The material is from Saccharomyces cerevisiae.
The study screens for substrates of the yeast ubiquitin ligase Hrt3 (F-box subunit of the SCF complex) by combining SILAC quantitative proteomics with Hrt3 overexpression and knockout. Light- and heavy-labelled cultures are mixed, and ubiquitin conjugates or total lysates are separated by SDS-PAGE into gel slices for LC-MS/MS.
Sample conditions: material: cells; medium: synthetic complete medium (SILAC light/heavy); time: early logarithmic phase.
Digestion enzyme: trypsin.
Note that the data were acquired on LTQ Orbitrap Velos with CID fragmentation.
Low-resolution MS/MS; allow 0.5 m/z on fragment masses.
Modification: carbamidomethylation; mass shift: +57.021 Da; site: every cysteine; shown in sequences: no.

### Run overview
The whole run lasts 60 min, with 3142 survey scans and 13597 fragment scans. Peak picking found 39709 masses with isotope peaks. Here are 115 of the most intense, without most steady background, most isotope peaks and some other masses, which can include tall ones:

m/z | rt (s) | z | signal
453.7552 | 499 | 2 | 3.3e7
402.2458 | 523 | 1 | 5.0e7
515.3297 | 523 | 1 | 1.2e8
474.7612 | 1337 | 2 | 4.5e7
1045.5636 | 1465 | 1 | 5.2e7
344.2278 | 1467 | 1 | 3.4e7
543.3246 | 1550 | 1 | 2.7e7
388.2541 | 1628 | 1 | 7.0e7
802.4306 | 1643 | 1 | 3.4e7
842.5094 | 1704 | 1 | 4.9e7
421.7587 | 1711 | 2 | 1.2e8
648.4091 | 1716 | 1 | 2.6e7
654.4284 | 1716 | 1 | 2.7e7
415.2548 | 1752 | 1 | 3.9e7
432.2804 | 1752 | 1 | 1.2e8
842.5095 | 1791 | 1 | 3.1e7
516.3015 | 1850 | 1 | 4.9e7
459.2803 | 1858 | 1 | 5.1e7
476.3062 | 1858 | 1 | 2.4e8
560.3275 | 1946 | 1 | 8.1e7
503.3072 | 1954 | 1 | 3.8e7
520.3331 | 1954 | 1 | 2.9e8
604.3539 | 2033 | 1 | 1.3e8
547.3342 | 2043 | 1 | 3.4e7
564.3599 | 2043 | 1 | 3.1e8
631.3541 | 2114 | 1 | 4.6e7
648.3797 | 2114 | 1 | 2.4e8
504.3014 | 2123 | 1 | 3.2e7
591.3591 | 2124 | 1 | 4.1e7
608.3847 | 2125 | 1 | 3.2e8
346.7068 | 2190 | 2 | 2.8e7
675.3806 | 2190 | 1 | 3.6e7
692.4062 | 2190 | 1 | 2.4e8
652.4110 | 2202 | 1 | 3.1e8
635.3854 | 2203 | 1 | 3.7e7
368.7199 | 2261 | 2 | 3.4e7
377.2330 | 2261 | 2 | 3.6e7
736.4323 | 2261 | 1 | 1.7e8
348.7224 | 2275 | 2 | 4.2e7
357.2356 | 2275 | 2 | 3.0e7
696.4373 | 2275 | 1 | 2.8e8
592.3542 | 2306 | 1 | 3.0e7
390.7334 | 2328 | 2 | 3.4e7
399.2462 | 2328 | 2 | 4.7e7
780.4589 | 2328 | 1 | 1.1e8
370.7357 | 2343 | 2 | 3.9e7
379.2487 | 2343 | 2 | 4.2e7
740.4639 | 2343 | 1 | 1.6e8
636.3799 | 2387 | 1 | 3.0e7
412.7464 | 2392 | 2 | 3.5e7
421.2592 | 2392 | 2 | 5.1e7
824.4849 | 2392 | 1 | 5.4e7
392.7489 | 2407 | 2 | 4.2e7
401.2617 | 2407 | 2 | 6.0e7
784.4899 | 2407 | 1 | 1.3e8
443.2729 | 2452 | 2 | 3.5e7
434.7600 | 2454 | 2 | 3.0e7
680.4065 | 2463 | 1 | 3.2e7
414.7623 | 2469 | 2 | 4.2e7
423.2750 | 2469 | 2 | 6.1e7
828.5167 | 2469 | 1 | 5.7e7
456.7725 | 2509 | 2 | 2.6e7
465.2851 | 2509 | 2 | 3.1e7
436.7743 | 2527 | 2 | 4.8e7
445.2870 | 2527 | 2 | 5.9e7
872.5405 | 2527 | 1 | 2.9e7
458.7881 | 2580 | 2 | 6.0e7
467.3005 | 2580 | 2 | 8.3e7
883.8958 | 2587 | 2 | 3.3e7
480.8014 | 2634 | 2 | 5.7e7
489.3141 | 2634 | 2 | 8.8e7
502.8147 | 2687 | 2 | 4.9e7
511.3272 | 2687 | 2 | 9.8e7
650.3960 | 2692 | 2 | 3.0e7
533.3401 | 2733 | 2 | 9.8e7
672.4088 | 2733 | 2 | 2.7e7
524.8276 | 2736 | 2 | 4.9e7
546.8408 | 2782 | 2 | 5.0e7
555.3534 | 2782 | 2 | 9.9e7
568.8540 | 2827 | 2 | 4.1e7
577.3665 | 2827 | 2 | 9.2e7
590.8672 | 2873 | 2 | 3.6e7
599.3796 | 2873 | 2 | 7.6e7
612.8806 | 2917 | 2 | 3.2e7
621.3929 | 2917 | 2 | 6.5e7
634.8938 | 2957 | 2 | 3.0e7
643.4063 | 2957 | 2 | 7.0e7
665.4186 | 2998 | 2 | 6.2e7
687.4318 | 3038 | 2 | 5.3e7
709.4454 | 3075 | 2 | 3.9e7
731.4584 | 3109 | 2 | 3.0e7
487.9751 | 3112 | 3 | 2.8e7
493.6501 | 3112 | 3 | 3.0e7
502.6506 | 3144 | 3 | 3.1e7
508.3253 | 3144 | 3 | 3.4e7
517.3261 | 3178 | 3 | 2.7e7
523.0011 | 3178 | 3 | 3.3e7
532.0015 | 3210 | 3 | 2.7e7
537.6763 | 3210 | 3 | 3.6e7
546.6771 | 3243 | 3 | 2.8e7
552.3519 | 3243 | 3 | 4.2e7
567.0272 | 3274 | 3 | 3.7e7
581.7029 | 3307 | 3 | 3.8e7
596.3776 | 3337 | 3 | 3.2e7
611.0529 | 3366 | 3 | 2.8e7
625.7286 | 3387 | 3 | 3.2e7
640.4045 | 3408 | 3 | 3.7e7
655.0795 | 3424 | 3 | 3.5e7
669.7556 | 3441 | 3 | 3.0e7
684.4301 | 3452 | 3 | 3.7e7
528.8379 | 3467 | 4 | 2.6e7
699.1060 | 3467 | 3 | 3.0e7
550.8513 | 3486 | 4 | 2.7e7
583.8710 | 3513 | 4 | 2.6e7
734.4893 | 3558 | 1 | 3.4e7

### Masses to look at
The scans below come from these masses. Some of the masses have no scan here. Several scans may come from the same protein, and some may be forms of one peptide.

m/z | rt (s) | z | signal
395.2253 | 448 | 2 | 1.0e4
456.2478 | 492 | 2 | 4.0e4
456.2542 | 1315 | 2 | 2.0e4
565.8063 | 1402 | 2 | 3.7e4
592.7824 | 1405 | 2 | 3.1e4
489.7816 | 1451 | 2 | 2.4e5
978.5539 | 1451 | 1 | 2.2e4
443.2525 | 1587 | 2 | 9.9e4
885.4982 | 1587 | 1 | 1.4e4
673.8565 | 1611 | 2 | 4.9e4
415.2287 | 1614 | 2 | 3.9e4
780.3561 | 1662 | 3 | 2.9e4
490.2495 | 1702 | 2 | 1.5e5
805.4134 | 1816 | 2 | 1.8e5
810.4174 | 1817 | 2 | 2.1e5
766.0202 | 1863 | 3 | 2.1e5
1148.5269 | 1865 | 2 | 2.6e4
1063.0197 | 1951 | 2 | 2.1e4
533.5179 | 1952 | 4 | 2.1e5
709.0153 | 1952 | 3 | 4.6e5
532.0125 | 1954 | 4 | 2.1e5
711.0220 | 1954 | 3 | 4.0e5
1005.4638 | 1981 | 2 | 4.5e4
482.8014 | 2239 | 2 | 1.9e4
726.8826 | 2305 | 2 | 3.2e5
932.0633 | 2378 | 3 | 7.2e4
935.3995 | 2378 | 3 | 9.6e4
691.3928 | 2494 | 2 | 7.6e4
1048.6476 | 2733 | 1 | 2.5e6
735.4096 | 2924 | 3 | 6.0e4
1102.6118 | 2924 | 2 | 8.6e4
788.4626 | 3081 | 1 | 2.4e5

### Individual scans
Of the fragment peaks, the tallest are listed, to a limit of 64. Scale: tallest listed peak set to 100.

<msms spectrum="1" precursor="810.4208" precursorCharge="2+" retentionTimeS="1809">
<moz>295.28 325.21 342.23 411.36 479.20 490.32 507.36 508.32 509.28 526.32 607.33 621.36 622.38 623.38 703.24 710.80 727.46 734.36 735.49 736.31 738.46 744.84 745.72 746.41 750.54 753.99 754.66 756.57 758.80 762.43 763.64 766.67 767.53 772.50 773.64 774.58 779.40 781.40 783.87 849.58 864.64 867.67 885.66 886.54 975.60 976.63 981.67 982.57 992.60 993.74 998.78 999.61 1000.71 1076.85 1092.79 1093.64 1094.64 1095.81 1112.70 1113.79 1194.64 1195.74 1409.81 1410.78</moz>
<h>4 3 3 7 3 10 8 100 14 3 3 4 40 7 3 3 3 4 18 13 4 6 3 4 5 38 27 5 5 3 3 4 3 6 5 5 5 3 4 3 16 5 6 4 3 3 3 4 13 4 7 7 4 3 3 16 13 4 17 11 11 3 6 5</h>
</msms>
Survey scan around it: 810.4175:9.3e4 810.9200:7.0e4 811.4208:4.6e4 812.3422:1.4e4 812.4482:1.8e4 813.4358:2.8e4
Candidate: LPGGTTTQEINPPER(+10.01) (99%)
Marked peaks: 411.36 = y3; 508.32 = y4; 622.38 = y5; 735.49 = y6; 864.64 = y7; 992.60 = y8; 1093.64 = y9; 1194.64 = y10; 1409.81 = y13; 753.99 = y14^2; 325.21 = b4; 756.57 = b8; 885.66 = b9; 1112.70 = b11; 490.32 = y4-H2O; 975.60 = y8-NH3; 738.46 = b8-H2O; 867.67 = b9-H2O; 981.67 = b10-NH3; 623.38 = y5 13C; 886.54 = b9 13C; 993.74 = y8 13C; 1113.79 = b11 13C; 1195.74 = y10 13C; 1410.78 = y13 13C

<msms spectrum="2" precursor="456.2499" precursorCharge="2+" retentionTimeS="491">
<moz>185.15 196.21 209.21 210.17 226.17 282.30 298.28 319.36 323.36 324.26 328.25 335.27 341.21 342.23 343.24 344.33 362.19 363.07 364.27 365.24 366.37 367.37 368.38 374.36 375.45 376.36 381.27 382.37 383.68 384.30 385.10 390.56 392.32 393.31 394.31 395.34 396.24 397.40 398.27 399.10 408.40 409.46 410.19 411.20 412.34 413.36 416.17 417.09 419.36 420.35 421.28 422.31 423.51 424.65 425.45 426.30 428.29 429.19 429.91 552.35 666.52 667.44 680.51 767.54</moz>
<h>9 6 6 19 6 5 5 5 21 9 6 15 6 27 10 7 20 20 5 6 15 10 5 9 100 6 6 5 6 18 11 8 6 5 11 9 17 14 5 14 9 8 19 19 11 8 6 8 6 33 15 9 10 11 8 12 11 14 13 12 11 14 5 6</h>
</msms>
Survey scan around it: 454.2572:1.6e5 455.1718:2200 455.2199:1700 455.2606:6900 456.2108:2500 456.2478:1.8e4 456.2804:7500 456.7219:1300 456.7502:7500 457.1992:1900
Candidate: GSSQTQLGK(+6.02) (99%)
Marked peaks: 210.17 = y2; 323.36 = y3; 226.17 = y4^2; 552.35 = y5; 680.51 = y6; 767.54 = y7; 384.30 = y7^2; 375.45 = y7-H2O^2; 342.23 = b4-H2O

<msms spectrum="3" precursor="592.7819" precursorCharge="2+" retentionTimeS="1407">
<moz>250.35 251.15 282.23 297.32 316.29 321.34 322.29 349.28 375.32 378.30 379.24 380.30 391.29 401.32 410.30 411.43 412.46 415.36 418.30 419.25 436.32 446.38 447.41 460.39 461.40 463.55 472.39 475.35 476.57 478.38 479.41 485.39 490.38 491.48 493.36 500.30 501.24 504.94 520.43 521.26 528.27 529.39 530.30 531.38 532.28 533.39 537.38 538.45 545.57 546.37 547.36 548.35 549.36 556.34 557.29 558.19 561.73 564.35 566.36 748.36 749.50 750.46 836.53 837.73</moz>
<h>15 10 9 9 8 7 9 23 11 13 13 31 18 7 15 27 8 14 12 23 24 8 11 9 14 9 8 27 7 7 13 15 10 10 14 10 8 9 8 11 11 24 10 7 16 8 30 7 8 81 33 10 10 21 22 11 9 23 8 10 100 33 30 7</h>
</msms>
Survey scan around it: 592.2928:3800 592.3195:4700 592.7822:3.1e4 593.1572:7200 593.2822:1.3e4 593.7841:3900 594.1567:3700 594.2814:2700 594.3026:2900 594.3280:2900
Candidate: ANYSPDPSAPR(+10.01) (99%)
Marked peaks: 282.23 = y2; 537.38 = y5; 749.50 = y7; 375.32 = y7^2; 836.53 = y8; 500.30 = y9^2; 349.28 = b3; 436.32 = b4; 520.43 = y5-NH3; 418.30 = b4-H2O; 419.25 = b4-NH3; 321.34 = a3; 538.45 = y5 13C; 750.46 = y7 13C; 837.73 = y8 13C

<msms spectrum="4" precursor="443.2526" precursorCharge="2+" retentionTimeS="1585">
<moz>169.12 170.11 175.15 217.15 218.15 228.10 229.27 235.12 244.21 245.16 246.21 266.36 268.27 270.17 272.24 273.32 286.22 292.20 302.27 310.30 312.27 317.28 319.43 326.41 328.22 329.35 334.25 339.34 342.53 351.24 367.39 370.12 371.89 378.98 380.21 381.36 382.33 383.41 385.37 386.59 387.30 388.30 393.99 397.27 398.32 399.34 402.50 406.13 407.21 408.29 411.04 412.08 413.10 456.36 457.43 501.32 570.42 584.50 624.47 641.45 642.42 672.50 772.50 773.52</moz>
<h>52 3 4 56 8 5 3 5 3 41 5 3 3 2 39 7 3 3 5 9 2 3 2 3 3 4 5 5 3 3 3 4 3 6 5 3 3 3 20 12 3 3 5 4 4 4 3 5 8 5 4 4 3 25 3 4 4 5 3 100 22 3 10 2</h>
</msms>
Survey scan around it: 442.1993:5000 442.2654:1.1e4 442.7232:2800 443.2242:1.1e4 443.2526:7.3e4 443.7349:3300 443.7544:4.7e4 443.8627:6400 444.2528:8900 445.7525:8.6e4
Candidate: IMGQAPIR (99%)
Marked peaks: 175.15 = y1; 385.37 = y3; 456.36 = y4; 584.50 = y5; 641.45 = y6; 772.50 = y7; 245.16 = b2; 302.27 = b3; 501.32 = b5; 624.47 = y6-NH3; 217.15 = a2; 457.43 = y4 13C; 642.42 = y6 13C; 773.52 = y7 13C

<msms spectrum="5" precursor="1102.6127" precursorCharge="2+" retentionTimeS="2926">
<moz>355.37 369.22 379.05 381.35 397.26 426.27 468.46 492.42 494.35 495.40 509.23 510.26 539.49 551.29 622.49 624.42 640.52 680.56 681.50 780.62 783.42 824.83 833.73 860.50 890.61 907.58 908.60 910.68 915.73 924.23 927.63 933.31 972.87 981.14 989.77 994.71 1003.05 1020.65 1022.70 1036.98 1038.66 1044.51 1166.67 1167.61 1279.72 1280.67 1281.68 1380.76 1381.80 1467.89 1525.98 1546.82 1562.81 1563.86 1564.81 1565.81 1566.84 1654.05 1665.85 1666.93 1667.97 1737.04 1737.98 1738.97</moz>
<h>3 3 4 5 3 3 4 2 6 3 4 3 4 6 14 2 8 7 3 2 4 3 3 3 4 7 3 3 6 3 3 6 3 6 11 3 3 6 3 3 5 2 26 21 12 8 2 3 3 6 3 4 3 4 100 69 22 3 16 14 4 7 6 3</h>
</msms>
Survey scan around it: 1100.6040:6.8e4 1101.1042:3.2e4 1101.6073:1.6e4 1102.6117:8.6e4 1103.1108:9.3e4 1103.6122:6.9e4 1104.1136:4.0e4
Candidate: ILLQATPSTLSGDQVEGDLLK(+6.02) (99%)
Marked peaks: 494.35 = y4; 551.29 = y5; 680.56 = y6; 1022.70 = y9; 1166.67 = y11; 1279.72 = y12; 1380.76 = y13; 1467.89 = y14; 1564.81 = y15; 1665.85 = y16; 833.73 = y16^2; 1737.04 = y17; 989.77 = y19^2; 468.46 = b4; 539.49 = b5; 640.52 = b6; 1038.66 = b10; 1654.05 = b16; 890.61 = y8-NH3; 1546.82 = y15-H2O; 622.49 = b6-H2O; 1020.65 = b10-H2O; 681.50 = y6 13C; 1167.61 = y11 13C; 1280.67 = y12 13C; 1565.81 = y15 13C; 1666.93 = y16 13C; 1737.98 = y17 13C

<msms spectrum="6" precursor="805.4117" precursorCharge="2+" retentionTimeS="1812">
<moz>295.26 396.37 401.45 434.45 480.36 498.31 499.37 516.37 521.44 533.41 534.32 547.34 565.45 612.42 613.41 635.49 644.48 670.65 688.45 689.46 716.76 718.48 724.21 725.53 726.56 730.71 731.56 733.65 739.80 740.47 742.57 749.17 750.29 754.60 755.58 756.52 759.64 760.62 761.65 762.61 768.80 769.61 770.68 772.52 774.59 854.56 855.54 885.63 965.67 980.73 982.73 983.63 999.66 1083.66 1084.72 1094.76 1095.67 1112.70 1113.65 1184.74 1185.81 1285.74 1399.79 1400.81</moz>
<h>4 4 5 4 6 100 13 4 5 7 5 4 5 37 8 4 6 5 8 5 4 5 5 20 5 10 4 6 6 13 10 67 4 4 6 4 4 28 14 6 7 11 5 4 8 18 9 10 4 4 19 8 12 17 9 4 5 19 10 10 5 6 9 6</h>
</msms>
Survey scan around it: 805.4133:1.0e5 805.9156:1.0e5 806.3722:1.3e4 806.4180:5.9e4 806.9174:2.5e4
Against scan 1, the neutral mass is about 10.02 Da lighter. Shared peaks include scan 1's b8, b9 and b11. Moved by the same mass: scan 1's y3 to 401.45, y4 to 498.31, y5 to 612.42, y6 to 725.53, y7 to 854.56.
Candidate: LPGGTTTQEINPPER (99%)
Marked peaks: 401.45 = y3; 498.31 = y4; 612.42 = y5; 725.53 = y6; 854.56 = y7; 982.73 = y8; 1083.66 = y9; 1184.74 = y10; 1285.74 = y11; 1399.79 = y13; 749.17 = y14^2; 756.52 = b8; 885.63 = b9; 1112.70 = b11; 480.36 = y4-H2O; 965.67 = y8-NH3; 980.73 = b10-H2O; 1094.76 = b11-H2O; 1095.67 = b11-NH3; 613.41 = y5 13C; 726.56 = y6 13C; 855.54 = y7 13C; 983.63 = y8 13C; 1084.72 = y9 13C; 1113.65 = b11 13C; 1185.81 = y10 13C; 1400.81 = y13 13C

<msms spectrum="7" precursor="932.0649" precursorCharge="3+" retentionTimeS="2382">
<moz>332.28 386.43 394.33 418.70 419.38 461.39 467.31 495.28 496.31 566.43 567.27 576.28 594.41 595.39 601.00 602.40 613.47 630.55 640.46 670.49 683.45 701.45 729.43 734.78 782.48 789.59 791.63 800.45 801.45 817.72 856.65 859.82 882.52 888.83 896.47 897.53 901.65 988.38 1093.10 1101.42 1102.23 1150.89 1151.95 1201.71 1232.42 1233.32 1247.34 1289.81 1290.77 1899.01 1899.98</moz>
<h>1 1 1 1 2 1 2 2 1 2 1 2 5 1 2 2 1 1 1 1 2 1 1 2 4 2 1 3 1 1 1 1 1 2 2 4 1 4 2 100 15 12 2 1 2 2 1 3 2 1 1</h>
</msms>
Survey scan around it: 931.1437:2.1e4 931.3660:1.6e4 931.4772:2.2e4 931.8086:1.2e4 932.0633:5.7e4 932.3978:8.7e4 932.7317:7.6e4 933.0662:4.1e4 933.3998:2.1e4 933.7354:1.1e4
Candidate: TDDYVPEYTETANEHDLGYYDQR (90%)
Marked peaks: 1101.42 = y18^2; 1150.89 = y19^2; 1289.81 = y21^2; 495.28 = b4; 594.41 = b5; 782.48 = y13-H2O^2; 576.28 = b5-H2O; 566.43 = a5; 595.39 = b5 13C

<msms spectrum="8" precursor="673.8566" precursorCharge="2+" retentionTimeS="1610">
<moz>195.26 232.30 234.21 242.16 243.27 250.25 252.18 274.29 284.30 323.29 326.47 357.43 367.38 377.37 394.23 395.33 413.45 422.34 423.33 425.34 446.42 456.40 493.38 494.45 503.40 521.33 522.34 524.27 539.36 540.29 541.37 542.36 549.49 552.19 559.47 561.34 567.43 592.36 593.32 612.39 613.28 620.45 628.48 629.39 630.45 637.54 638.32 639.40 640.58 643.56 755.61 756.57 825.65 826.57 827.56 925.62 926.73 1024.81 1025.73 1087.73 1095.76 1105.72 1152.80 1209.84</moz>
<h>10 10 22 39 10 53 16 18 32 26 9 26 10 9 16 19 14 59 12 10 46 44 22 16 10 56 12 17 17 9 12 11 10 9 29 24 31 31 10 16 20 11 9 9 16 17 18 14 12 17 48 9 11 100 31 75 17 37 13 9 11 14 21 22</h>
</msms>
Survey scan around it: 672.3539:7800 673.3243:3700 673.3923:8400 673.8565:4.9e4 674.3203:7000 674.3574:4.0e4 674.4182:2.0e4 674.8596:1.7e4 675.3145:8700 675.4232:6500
Candidate: HGGAVVATSPLDGR(+10.01) (99%)
Marked peaks: 242.16 = y2; 357.43 = y3; 567.43 = y5; 755.61 = y7; 826.57 = y8; 925.62 = y9; 1024.81 = y10; 1095.76 = y11; 1152.80 = y12; 1209.84 = y13; 195.26 = b2; 252.18 = b3; 323.29 = b4; 422.34 = b5; 521.33 = b6; 592.36 = b7; 1105.72 = b12; 549.49 = y5-H2O; 637.54 = y6-NH3; 234.21 = b3-H2O; 503.40 = b6-H2O; 1087.73 = b12-H2O; 394.23 = a5; 493.38 = a6; 423.33 = b5 13C; 522.34 = b6 13C; 593.32 = b7 13C; 756.57 = y7 13C; 827.56 = y8 13C; 926.73 = y9 13C; 1025.73 = y10 13C

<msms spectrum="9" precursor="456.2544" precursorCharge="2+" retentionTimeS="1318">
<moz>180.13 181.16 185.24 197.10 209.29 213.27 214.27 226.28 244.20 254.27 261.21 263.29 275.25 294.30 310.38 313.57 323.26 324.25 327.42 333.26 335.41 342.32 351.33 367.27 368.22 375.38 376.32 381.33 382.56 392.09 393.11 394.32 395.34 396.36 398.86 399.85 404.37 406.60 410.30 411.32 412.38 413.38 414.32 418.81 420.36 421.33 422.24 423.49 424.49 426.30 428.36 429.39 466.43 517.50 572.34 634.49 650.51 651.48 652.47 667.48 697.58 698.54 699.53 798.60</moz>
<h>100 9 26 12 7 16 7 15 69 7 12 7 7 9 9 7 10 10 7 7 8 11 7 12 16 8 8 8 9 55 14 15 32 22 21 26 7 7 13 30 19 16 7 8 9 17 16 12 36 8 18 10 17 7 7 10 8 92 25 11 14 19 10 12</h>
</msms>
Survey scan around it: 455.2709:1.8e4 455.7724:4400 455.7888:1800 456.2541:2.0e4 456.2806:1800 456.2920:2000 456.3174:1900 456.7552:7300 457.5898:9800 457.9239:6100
Candidate: IM(+15.99)GQAPIR(+10.01) (98%)
Marked peaks: 185.24 = y1; 395.34 = y3; 466.43 = y4; 651.48 = y6; 798.60 = y7; 399.85 = y7^2; 261.21 = b2; 517.50 = b5; 634.49 = y6-NH3; 428.36 = b4-H2O; 652.47 = y6 13C

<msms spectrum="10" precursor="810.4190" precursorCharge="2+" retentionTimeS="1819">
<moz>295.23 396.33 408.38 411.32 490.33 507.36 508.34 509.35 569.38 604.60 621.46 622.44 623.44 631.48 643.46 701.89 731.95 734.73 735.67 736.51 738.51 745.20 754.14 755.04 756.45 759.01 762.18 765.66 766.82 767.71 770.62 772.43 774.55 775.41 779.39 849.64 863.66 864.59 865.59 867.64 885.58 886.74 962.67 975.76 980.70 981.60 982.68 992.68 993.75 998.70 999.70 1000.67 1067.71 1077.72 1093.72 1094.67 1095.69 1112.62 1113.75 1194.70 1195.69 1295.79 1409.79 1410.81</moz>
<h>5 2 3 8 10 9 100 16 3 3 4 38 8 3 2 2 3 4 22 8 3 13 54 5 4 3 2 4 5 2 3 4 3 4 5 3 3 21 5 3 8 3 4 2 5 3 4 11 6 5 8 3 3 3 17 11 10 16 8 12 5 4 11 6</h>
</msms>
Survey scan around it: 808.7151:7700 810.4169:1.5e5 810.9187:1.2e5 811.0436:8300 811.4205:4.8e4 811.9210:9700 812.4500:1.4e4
Same precursor as scan 1 and at about the same time. Shared peaks include scan 1's y5, y6, y7, y8, y9, y10, y13 and y14^2.
Candidate: LPGGTTTQEINPPER(+10.01) (99%)
Marked peaks: 411.32 = y3; 508.34 = y4; 622.44 = y5; 735.67 = y6; 864.59 = y7; 992.68 = y8; 1093.72 = y9; 1194.70 = y10; 1295.79 = y11; 1409.79 = y13; 754.14 = y14^2; 756.45 = b8; 885.58 = b9; 998.70 = b10; 1112.62 = b11; 490.33 = y4-H2O; 745.20 = y14-H2O^2; 408.38 = b5-H2O; 738.51 = b8-H2O; 867.64 = b9-H2O; 980.70 = b10-H2O; 623.44 = y5 13C; 736.51 = y6 13C; 865.59 = y7 13C; 886.74 = b9 13C; 993.75 = y8 13C; 1113.75 = b11 13C; 1195.69 = y10 13C; 1410.81 = y13 13C

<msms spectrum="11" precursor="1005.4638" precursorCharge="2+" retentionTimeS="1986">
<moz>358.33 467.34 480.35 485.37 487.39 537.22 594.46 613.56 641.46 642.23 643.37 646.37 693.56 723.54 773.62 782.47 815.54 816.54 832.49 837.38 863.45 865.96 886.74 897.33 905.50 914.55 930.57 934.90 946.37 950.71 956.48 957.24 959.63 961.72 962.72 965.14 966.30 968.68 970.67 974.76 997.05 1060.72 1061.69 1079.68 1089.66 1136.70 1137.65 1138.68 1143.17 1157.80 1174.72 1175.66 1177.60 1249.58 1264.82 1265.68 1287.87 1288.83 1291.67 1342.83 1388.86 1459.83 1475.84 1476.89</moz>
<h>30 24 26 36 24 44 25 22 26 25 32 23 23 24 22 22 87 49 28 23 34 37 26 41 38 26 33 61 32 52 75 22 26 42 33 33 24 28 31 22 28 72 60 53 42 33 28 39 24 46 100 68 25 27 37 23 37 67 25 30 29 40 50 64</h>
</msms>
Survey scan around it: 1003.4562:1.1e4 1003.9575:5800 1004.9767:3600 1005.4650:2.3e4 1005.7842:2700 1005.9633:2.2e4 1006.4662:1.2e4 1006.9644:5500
Candidate: SCDTASTLNSSASSGVFANK(+6.02) (99%)
Marked peaks: 485.37 = y4; 641.46 = y6; 815.54 = y8; 886.74 = y9; 487.39 = y10^2; 1060.72 = y11; 1174.72 = y12; 1287.87 = y13; 1388.86 = y14; 1475.84 = y15; 723.54 = b7; 467.34 = y4-H2O; 1177.60 = b12-H2O; 816.54 = y8 13C; 1061.69 = y11 13C; 1175.66 = y12 13C

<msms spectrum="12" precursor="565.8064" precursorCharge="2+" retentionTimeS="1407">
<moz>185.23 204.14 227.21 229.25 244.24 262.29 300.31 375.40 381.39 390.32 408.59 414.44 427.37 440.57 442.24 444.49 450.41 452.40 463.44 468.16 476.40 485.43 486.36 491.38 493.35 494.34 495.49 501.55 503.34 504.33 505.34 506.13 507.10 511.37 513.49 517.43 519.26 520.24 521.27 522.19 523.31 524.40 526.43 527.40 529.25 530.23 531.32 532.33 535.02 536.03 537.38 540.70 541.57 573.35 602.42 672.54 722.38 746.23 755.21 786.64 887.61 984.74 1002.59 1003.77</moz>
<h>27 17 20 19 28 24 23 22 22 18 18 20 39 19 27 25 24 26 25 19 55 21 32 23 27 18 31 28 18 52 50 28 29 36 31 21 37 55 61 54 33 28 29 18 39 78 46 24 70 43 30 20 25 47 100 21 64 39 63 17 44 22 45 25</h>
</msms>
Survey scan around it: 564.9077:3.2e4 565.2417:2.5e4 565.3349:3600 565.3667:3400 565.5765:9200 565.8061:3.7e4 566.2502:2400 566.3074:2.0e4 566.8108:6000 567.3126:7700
Candidate: KDTNVPTLDK (99%)
Marked peaks: 262.29 = y2; 375.40 = y3; 476.40 = y4; 573.35 = y5; 672.54 = y6; 786.64 = y7; 887.61 = y8; 444.49 = y8^2; 1002.59 = y9; 244.24 = b2; 227.21 = b2-NH3; 442.24 = b4-NH3; 1003.77 = y9 13C

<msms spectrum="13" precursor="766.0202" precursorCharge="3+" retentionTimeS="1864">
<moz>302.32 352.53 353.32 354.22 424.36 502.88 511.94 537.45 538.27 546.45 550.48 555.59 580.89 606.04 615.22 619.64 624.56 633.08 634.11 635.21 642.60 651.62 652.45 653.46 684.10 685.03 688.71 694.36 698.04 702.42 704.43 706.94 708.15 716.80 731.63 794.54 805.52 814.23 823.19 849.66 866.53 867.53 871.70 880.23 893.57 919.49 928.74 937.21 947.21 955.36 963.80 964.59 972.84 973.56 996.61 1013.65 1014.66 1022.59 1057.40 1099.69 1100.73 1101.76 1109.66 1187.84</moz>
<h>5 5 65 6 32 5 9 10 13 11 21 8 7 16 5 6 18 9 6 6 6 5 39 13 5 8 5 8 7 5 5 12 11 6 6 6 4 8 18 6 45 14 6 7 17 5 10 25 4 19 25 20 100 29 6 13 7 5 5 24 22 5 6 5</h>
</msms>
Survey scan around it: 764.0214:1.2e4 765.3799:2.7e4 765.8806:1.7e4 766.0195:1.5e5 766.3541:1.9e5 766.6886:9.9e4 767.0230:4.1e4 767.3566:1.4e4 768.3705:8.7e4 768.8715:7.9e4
Candidate: NEQHSPTVESSSFDVNNAPAR(+10.01) (99%)
Marked peaks: 353.32 = y3; 424.36 = y4; 538.27 = y5; 652.45 = y6; 866.53 = y8; 1013.65 = y9; 702.42 = y13^2; 794.54 = b7; 893.57 = b8; 1022.59 = b9; 511.94 = b9^2; 1109.66 = b10; 555.59 = b10^2; 823.19 = b15^2; 937.21 = b17^2; 972.84 = b18^2; 996.61 = y9-NH3; 546.45 = b10-H2O^2; 706.94 = b13-H2O^2; 653.46 = y6 13C; 867.53 = y8 13C; 1014.66 = y9 13C

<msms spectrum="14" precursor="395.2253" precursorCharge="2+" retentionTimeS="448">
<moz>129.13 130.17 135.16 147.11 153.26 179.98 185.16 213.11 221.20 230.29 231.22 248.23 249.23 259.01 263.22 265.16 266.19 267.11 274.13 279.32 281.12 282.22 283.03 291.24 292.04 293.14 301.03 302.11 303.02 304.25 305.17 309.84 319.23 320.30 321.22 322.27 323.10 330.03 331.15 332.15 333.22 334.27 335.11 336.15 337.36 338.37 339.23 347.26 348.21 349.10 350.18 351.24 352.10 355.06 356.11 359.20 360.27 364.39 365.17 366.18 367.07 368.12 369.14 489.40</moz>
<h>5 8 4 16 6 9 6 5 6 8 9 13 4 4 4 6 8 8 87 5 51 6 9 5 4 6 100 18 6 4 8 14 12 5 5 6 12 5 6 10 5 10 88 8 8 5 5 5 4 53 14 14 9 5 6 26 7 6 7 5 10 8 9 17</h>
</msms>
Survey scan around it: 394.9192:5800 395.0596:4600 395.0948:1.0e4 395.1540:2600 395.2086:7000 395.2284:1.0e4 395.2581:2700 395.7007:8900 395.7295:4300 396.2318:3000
Candidate: NSVQITK (85%)
Marked peaks: 147.11 = y1; 248.23 = y2; 489.40 = y4; 301.03 = b3; 185.16 = b2-NH3; 283.03 = b3-H2O

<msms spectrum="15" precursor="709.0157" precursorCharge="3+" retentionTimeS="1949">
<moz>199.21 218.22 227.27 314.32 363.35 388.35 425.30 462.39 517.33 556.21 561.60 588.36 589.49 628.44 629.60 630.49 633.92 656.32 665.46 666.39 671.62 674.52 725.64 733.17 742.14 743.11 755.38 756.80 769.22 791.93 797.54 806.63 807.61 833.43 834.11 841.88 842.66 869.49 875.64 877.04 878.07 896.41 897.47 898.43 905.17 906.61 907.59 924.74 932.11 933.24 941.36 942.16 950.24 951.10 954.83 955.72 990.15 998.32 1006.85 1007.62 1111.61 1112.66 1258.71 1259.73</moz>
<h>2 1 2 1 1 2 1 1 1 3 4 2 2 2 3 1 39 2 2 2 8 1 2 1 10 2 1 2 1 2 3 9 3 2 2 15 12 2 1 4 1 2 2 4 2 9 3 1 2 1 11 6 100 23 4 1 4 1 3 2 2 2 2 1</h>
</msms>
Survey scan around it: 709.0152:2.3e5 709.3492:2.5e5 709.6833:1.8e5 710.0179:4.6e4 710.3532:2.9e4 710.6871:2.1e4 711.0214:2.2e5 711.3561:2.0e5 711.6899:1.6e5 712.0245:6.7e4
Candidate: LISEAESHFSQGNHAEAVAK (99%)
Marked peaks: 588.36 = y6; 896.41 = y9; 742.14 = y14^2; 806.63 = y15^2; 841.88 = y16^2; 906.61 = y17^2; 950.24 = y18^2; 633.92 = y18^3; 1006.85 = y19^2; 671.62 = y19^3; 227.27 = b2; 869.49 = b16^2; 954.83 = b18^2; 990.15 = b19^2; 797.54 = y15-H2O^2; 941.36 = y18-H2O^2 or y18-NH3^2

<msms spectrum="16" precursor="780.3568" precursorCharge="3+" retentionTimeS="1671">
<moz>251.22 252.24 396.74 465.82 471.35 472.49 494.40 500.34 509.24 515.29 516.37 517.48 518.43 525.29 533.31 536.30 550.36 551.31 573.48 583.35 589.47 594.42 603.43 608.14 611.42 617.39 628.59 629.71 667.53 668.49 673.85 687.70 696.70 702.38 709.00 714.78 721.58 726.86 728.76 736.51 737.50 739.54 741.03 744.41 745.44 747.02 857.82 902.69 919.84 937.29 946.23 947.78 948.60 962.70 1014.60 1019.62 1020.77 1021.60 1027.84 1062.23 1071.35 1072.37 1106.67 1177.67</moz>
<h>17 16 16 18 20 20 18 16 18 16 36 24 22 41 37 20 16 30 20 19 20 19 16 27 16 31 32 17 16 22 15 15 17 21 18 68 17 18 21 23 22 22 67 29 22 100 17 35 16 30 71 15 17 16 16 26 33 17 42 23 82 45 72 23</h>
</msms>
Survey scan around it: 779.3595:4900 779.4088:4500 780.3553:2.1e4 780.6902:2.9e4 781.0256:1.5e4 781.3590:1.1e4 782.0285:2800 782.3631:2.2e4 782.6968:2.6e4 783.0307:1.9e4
Candidate: TPSYSTSSHTIASGGNYTEHNK (99%)
Marked peaks: 628.59 = y5; 1019.62 = y9; 1106.67 = y10; 1177.67 = y11; 589.47 = y11^2; 696.70 = y13^2; 902.69 = y17^2; 946.23 = y18^2; 1027.84 = y19^2; 1071.35 = y20^2; 714.78 = y20^3; 747.02 = y21^3; 536.30 = b5; 948.60 = b9; 525.29 = b10^2; 617.39 = b12^2; 611.42 = y5-NH3; 962.70 = y8 or b19-H2O^2; 629.71 = y5 13C

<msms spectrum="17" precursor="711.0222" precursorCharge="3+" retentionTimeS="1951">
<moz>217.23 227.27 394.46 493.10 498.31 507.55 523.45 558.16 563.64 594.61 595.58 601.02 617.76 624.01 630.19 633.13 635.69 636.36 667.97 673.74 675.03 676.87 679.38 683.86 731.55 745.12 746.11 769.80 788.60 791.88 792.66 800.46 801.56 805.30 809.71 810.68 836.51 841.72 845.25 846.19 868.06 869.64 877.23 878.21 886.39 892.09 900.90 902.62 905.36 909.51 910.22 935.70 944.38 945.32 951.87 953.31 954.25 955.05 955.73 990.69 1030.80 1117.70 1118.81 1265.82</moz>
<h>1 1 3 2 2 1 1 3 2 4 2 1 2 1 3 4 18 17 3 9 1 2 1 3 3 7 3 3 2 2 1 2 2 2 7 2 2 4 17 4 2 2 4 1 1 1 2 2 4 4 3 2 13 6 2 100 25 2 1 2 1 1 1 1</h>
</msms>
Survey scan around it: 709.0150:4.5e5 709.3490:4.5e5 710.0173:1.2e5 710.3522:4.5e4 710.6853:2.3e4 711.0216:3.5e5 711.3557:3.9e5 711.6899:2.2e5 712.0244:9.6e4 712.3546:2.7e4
Relative to scan 15, the neutral mass is about 6.02 Da heavier. Shifted by that mass, divided by the ion's charge: that scan's y6 to 594.61, y9 to 902.62, y14^2 to 745.12, y15^2 to 809.71, y16^2 to 845.25.
Candidate: LISEAESHFSQGNHAEAVAK(+6.02) (99%)
Marked peaks: 394.46 = y4; 594.61 = y6; 731.55 = y7; 902.62 = y9; 633.13 = y12^2; 745.12 = y14^2; 809.71 = y15^2; 845.25 = y16^2; 909.51 = y17^2; 953.31 = y18^2; 673.74 = y19^3; 769.80 = b14^2; 805.30 = b15^2; 905.36 = b17^2; 635.69 = y18^3 or b12-NH3^2; 944.38 = y18-H2O^2 or y18-NH3^2; 595.58 = y6 13C

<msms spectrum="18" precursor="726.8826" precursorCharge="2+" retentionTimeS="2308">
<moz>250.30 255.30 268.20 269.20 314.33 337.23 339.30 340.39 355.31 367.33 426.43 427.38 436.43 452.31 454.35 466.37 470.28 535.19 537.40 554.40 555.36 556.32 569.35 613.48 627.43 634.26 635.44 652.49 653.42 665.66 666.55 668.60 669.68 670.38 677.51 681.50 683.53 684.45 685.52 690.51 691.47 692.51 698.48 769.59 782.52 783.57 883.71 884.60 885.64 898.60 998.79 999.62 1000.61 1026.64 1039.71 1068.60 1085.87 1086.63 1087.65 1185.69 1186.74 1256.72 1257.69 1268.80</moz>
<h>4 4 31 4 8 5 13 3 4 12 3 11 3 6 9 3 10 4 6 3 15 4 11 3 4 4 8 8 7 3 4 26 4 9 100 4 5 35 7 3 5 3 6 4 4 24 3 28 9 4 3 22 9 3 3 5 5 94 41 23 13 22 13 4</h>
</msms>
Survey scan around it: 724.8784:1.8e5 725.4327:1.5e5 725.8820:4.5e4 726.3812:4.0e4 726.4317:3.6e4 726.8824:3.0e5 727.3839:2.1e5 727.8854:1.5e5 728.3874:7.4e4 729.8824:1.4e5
Candidate: VPAVSDTVEQLER(+10.01) (99%)
Marked peaks: 314.33 = y2; 427.38 = y3; 555.36 = y4; 684.45 = y5; 783.57 = y6; 884.60 = y7; 999.62 = y8; 1086.63 = y9; 1185.69 = y10; 1256.72 = y11; 677.51 = y12^2; 268.20 = b3; 367.33 = b4; 454.35 = b5; 569.35 = b6; 670.38 = b7; 769.59 = b8; 898.60 = b9; 1026.64 = b10; 1268.80 = b12; 537.40 = y4-H2O; 1068.60 = y9-H2O; 668.60 = y12-H2O^2; 250.30 = b3-H2O; 436.43 = b5-H2O; 652.49 = b7-H2O; 339.30 = a4; 426.43 = a5; 556.32 = y4 13C; 685.52 = y5 13C; 885.64 = y7 13C; 1000.61 = y8 13C; 1087.65 = y9 13C; 1186.74 = y10 13C; 1257.69 = y11 13C

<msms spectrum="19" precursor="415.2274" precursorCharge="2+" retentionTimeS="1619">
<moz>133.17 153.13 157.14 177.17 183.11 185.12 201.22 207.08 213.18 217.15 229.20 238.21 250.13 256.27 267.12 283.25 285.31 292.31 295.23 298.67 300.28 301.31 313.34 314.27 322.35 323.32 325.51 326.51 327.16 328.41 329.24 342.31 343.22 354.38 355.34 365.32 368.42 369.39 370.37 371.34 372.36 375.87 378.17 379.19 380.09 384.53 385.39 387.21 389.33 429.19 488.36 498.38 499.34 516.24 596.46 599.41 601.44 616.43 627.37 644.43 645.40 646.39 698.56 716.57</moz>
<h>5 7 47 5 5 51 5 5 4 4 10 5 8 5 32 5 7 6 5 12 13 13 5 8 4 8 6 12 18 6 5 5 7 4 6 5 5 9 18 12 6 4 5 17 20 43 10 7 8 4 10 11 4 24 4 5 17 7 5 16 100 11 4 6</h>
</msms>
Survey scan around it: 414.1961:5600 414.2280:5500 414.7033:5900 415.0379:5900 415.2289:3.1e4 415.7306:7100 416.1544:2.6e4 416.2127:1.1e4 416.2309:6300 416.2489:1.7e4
Candidate: ALESEFK(+6.02) (90%)
Marked peaks: 153.13 = y1; 300.28 = y2; 429.19 = y3; 516.24 = y4; 645.40 = y5; 323.32 = y5^2; 185.12 = b2; 314.27 = b3; 283.25 = y2-NH3; 498.38 = y4-H2O; 627.37 = y5-H2O; 157.14 = a2; 646.39 = y5 13C

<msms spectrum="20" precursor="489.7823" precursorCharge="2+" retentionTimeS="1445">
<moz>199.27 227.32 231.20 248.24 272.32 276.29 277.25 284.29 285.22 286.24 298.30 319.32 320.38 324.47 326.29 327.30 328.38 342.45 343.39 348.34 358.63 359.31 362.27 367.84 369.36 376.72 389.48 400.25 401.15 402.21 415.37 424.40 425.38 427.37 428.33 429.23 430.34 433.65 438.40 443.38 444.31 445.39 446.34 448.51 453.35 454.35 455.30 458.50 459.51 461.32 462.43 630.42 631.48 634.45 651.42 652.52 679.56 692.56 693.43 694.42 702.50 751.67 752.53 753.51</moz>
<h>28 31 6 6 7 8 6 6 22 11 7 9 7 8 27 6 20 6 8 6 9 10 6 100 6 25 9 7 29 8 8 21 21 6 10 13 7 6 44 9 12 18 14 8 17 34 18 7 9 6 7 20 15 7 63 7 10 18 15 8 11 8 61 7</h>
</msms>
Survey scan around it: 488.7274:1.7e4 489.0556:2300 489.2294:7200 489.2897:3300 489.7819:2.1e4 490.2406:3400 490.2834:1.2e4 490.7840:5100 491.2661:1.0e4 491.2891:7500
Candidate: LLTPENASK(+6.02) (95%)
Marked peaks: 651.42 = y6; 326.29 = y6^2; 752.53 = y7; 227.32 = b2; 328.38 = b3; 634.45 = y6-NH3; 367.84 = y7-H2O^2; 199.27 = a2; 425.38 = y4 or b4; 652.52 = y6 13C; 753.51 = y7 13C

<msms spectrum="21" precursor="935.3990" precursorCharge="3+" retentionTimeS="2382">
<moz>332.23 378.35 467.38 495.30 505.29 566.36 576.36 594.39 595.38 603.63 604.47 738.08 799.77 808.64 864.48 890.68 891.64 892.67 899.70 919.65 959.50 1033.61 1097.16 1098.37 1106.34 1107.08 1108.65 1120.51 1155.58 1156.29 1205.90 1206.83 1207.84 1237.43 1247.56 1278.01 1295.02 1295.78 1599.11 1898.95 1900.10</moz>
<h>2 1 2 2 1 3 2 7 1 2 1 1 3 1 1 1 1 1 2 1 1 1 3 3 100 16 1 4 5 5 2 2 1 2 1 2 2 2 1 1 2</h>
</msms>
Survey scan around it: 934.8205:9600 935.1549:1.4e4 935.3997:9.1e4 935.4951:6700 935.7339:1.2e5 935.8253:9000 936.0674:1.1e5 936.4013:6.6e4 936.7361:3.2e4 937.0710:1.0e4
Relative to scan 7, the neutral mass is about 10.00 Da heavier. Shared peaks include that scan's b4 and b5. Shifted by that mass, divided by the ion's charge: that scan's y18^2 to 1106.34, y19^2 to 1155.58, y21^2 to 1295.02.
Candidate: TDDYVPEYTETANEHDLGYYDQR(+10.01) (60%)
Marked peaks: 1106.34 = y18^2; 1155.58 = y19^2; 1295.02 = y21^2; 332.23 = b3; 495.30 = b4; 594.39 = b5; 1107.08 = b19^2; 1097.16 = y18-H2O^2; 576.36 = b5-H2O; 467.38 = a4; 566.36 = a5; 595.38 = b5 13C

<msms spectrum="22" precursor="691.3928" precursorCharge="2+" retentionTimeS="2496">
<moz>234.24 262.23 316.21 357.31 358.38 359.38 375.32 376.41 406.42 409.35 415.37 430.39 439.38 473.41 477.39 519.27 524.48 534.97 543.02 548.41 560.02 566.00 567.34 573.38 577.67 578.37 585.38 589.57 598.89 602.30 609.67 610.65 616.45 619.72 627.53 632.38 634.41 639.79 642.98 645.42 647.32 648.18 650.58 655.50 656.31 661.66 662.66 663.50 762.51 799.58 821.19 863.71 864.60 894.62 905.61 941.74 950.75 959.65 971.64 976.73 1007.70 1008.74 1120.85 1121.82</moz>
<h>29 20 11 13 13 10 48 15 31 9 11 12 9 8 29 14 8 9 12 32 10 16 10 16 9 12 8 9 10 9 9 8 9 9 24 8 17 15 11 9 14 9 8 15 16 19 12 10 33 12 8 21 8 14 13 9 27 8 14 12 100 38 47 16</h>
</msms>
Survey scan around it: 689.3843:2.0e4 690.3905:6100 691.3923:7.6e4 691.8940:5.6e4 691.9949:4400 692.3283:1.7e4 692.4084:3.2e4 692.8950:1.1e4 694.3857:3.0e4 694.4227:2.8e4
Candidate: NFLGSTTLAAGPVK(+6.02) (99%)
Marked peaks: 406.42 = y4; 477.39 = y5; 548.41 = y6; 661.66 = y7; 762.51 = y8; 863.71 = y9; 950.75 = y10; 1007.70 = y11; 1120.85 = y12; 262.23 = b2; 375.32 = b3; 519.27 = b5; 905.61 = b9; 976.73 = b10; 357.31 = b3-H2O; 415.37 = b4-NH3; 602.30 = b6-H2O; 959.65 = b10-NH3; 234.24 = a2 or y2-H2O; 376.41 = b3 13C; 864.60 = y9 13C; 1008.74 = y11 13C; 1121.82 = y12 13C

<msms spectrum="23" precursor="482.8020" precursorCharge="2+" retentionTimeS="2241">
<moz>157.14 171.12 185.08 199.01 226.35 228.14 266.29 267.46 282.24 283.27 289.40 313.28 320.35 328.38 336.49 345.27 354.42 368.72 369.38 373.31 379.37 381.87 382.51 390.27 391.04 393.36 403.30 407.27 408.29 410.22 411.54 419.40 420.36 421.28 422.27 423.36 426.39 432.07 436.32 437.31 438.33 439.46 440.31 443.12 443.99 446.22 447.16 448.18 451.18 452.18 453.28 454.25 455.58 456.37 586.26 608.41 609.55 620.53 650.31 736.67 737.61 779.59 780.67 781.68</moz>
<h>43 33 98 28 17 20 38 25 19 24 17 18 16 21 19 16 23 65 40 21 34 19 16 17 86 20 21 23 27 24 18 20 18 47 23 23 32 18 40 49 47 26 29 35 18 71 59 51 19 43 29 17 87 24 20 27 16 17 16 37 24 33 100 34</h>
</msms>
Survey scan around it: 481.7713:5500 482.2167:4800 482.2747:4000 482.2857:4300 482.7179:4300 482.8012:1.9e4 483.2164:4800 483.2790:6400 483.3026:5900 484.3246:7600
Candidate: LACQLILK(+6.02) (95%)
Marked peaks: 266.29 = y2; 379.37 = y3; 620.53 = y5; 780.67 = y6; 391.04 = y6^2; 426.39 = y7^2; 185.08 = b2; 345.27 = b3; 586.26 = b5; 157.14 = a2; 781.68 = y6 13C

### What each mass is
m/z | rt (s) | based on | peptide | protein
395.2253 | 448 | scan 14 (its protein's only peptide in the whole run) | NSVQITK | YAR1 (rests on one peptide)
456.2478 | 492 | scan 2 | GSSQTQLGK(+6.02) | RNQ1
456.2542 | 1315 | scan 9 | IM(+15.99)GQAPIR(+10.01) | RCR2
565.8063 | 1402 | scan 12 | KDTNVPTLDK | ARG5,6
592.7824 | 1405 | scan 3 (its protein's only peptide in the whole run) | ANYSPDPSAPR(+10.01) | YBR225W (rests on one peptide)
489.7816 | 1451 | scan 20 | LLTPENASK(+6.02) | COT1
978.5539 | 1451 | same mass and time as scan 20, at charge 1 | LLTPENASK(+6.02) | COT1
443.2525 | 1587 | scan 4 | IMGQAPIR | RCR2
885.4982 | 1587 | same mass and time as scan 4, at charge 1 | IMGQAPIR | RCR2
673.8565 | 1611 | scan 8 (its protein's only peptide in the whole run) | HGGAVVATSPLDGR(+10.01) | ERV46 (rests on one peptide)
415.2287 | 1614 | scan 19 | ALESEFK(+6.02) | SHM2
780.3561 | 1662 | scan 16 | TPSYSTSSHTIASGGNYTEHNK | COT1
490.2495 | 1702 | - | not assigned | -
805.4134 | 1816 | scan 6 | LPGGTTTQEINPPER | RCR1
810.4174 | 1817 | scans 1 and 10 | LPGGTTTQEINPPER(+10.01) | RCR1
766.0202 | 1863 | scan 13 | NEQHSPTVESSSFDVNNAPAR(+10.01) | RCR2
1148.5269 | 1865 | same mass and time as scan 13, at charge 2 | NEQHSPTVESSSFDVNNAPAR(+10.01) | RCR2
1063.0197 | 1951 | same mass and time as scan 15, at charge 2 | LISEAESHFSQGNHAEAVAK | RNQ1
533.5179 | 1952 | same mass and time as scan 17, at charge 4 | LISEAESHFSQGNHAEAVAK(+6.02) | RNQ1
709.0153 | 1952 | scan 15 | LISEAESHFSQGNHAEAVAK | RNQ1
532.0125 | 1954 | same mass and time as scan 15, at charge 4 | LISEAESHFSQGNHAEAVAK | RNQ1
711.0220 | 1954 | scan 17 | LISEAESHFSQGNHAEAVAK(+6.02) | RNQ1
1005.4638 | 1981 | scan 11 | SCDTASTLNSSASSGVFANK(+6.02) | ARG5,6
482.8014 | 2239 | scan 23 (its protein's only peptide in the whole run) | LACQLILK(+6.02) | TY2A-LR2 (or a close relative) (rests on one peptide)
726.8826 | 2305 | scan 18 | VPAVSDTVEQLER(+10.01) | RCR1
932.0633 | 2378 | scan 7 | TDDYVPEYTETANEHDLGYYDQR | RCR1
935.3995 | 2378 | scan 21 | TDDYVPEYTETANEHDLGYYDQR(+10.01) (uncertain) | RCR1, if the peptide is right
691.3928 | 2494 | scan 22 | NFLGSTTLAAGPVK(+6.02) | ALO1
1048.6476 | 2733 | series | probably an ethoxylated polymer, in a series with steps of C2H4O | -
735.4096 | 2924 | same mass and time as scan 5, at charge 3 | ILLQATPSTLSGDQVEGDLLK(+6.02) | COT1
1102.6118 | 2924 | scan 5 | ILLQATPSTLSGDQVEGDLLK(+6.02) | COT1
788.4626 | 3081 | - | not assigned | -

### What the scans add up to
- Scans 1, 6, 7, 10 and 18: 3 peptides of Protein RCR1 (RCR1, P38212). These scans cover residues 100-122 and 179-206 of its 213 residues. Scan 21 may belong here too.
- Scans 2, 15 and 17: 2 peptides of [PIN+] prion protein RNQ1 (RNQ1, P25367). These scans cover residues 6-25 and 85-93 of its 405 residues.
- Scans 4, 9 and 13: 2 peptides of Protein RCR2 (RCR2, Q03446). These scans cover residues 67-74 and 185-205 of its 210 residues.
- Scans 5, 16 and 20: 3 peptides of Vacuolar zinc transporter COT1 (COT1, P32798). These scans cover residues 204-234 and 302-322 of its 439 residues.
- Scans 11 and 12: 2 peptides of Protein ARG5,6, mitochondrial (ARG5,6, Q01217). These scans cover residues 414-423 and 500-519 of its 863 residues.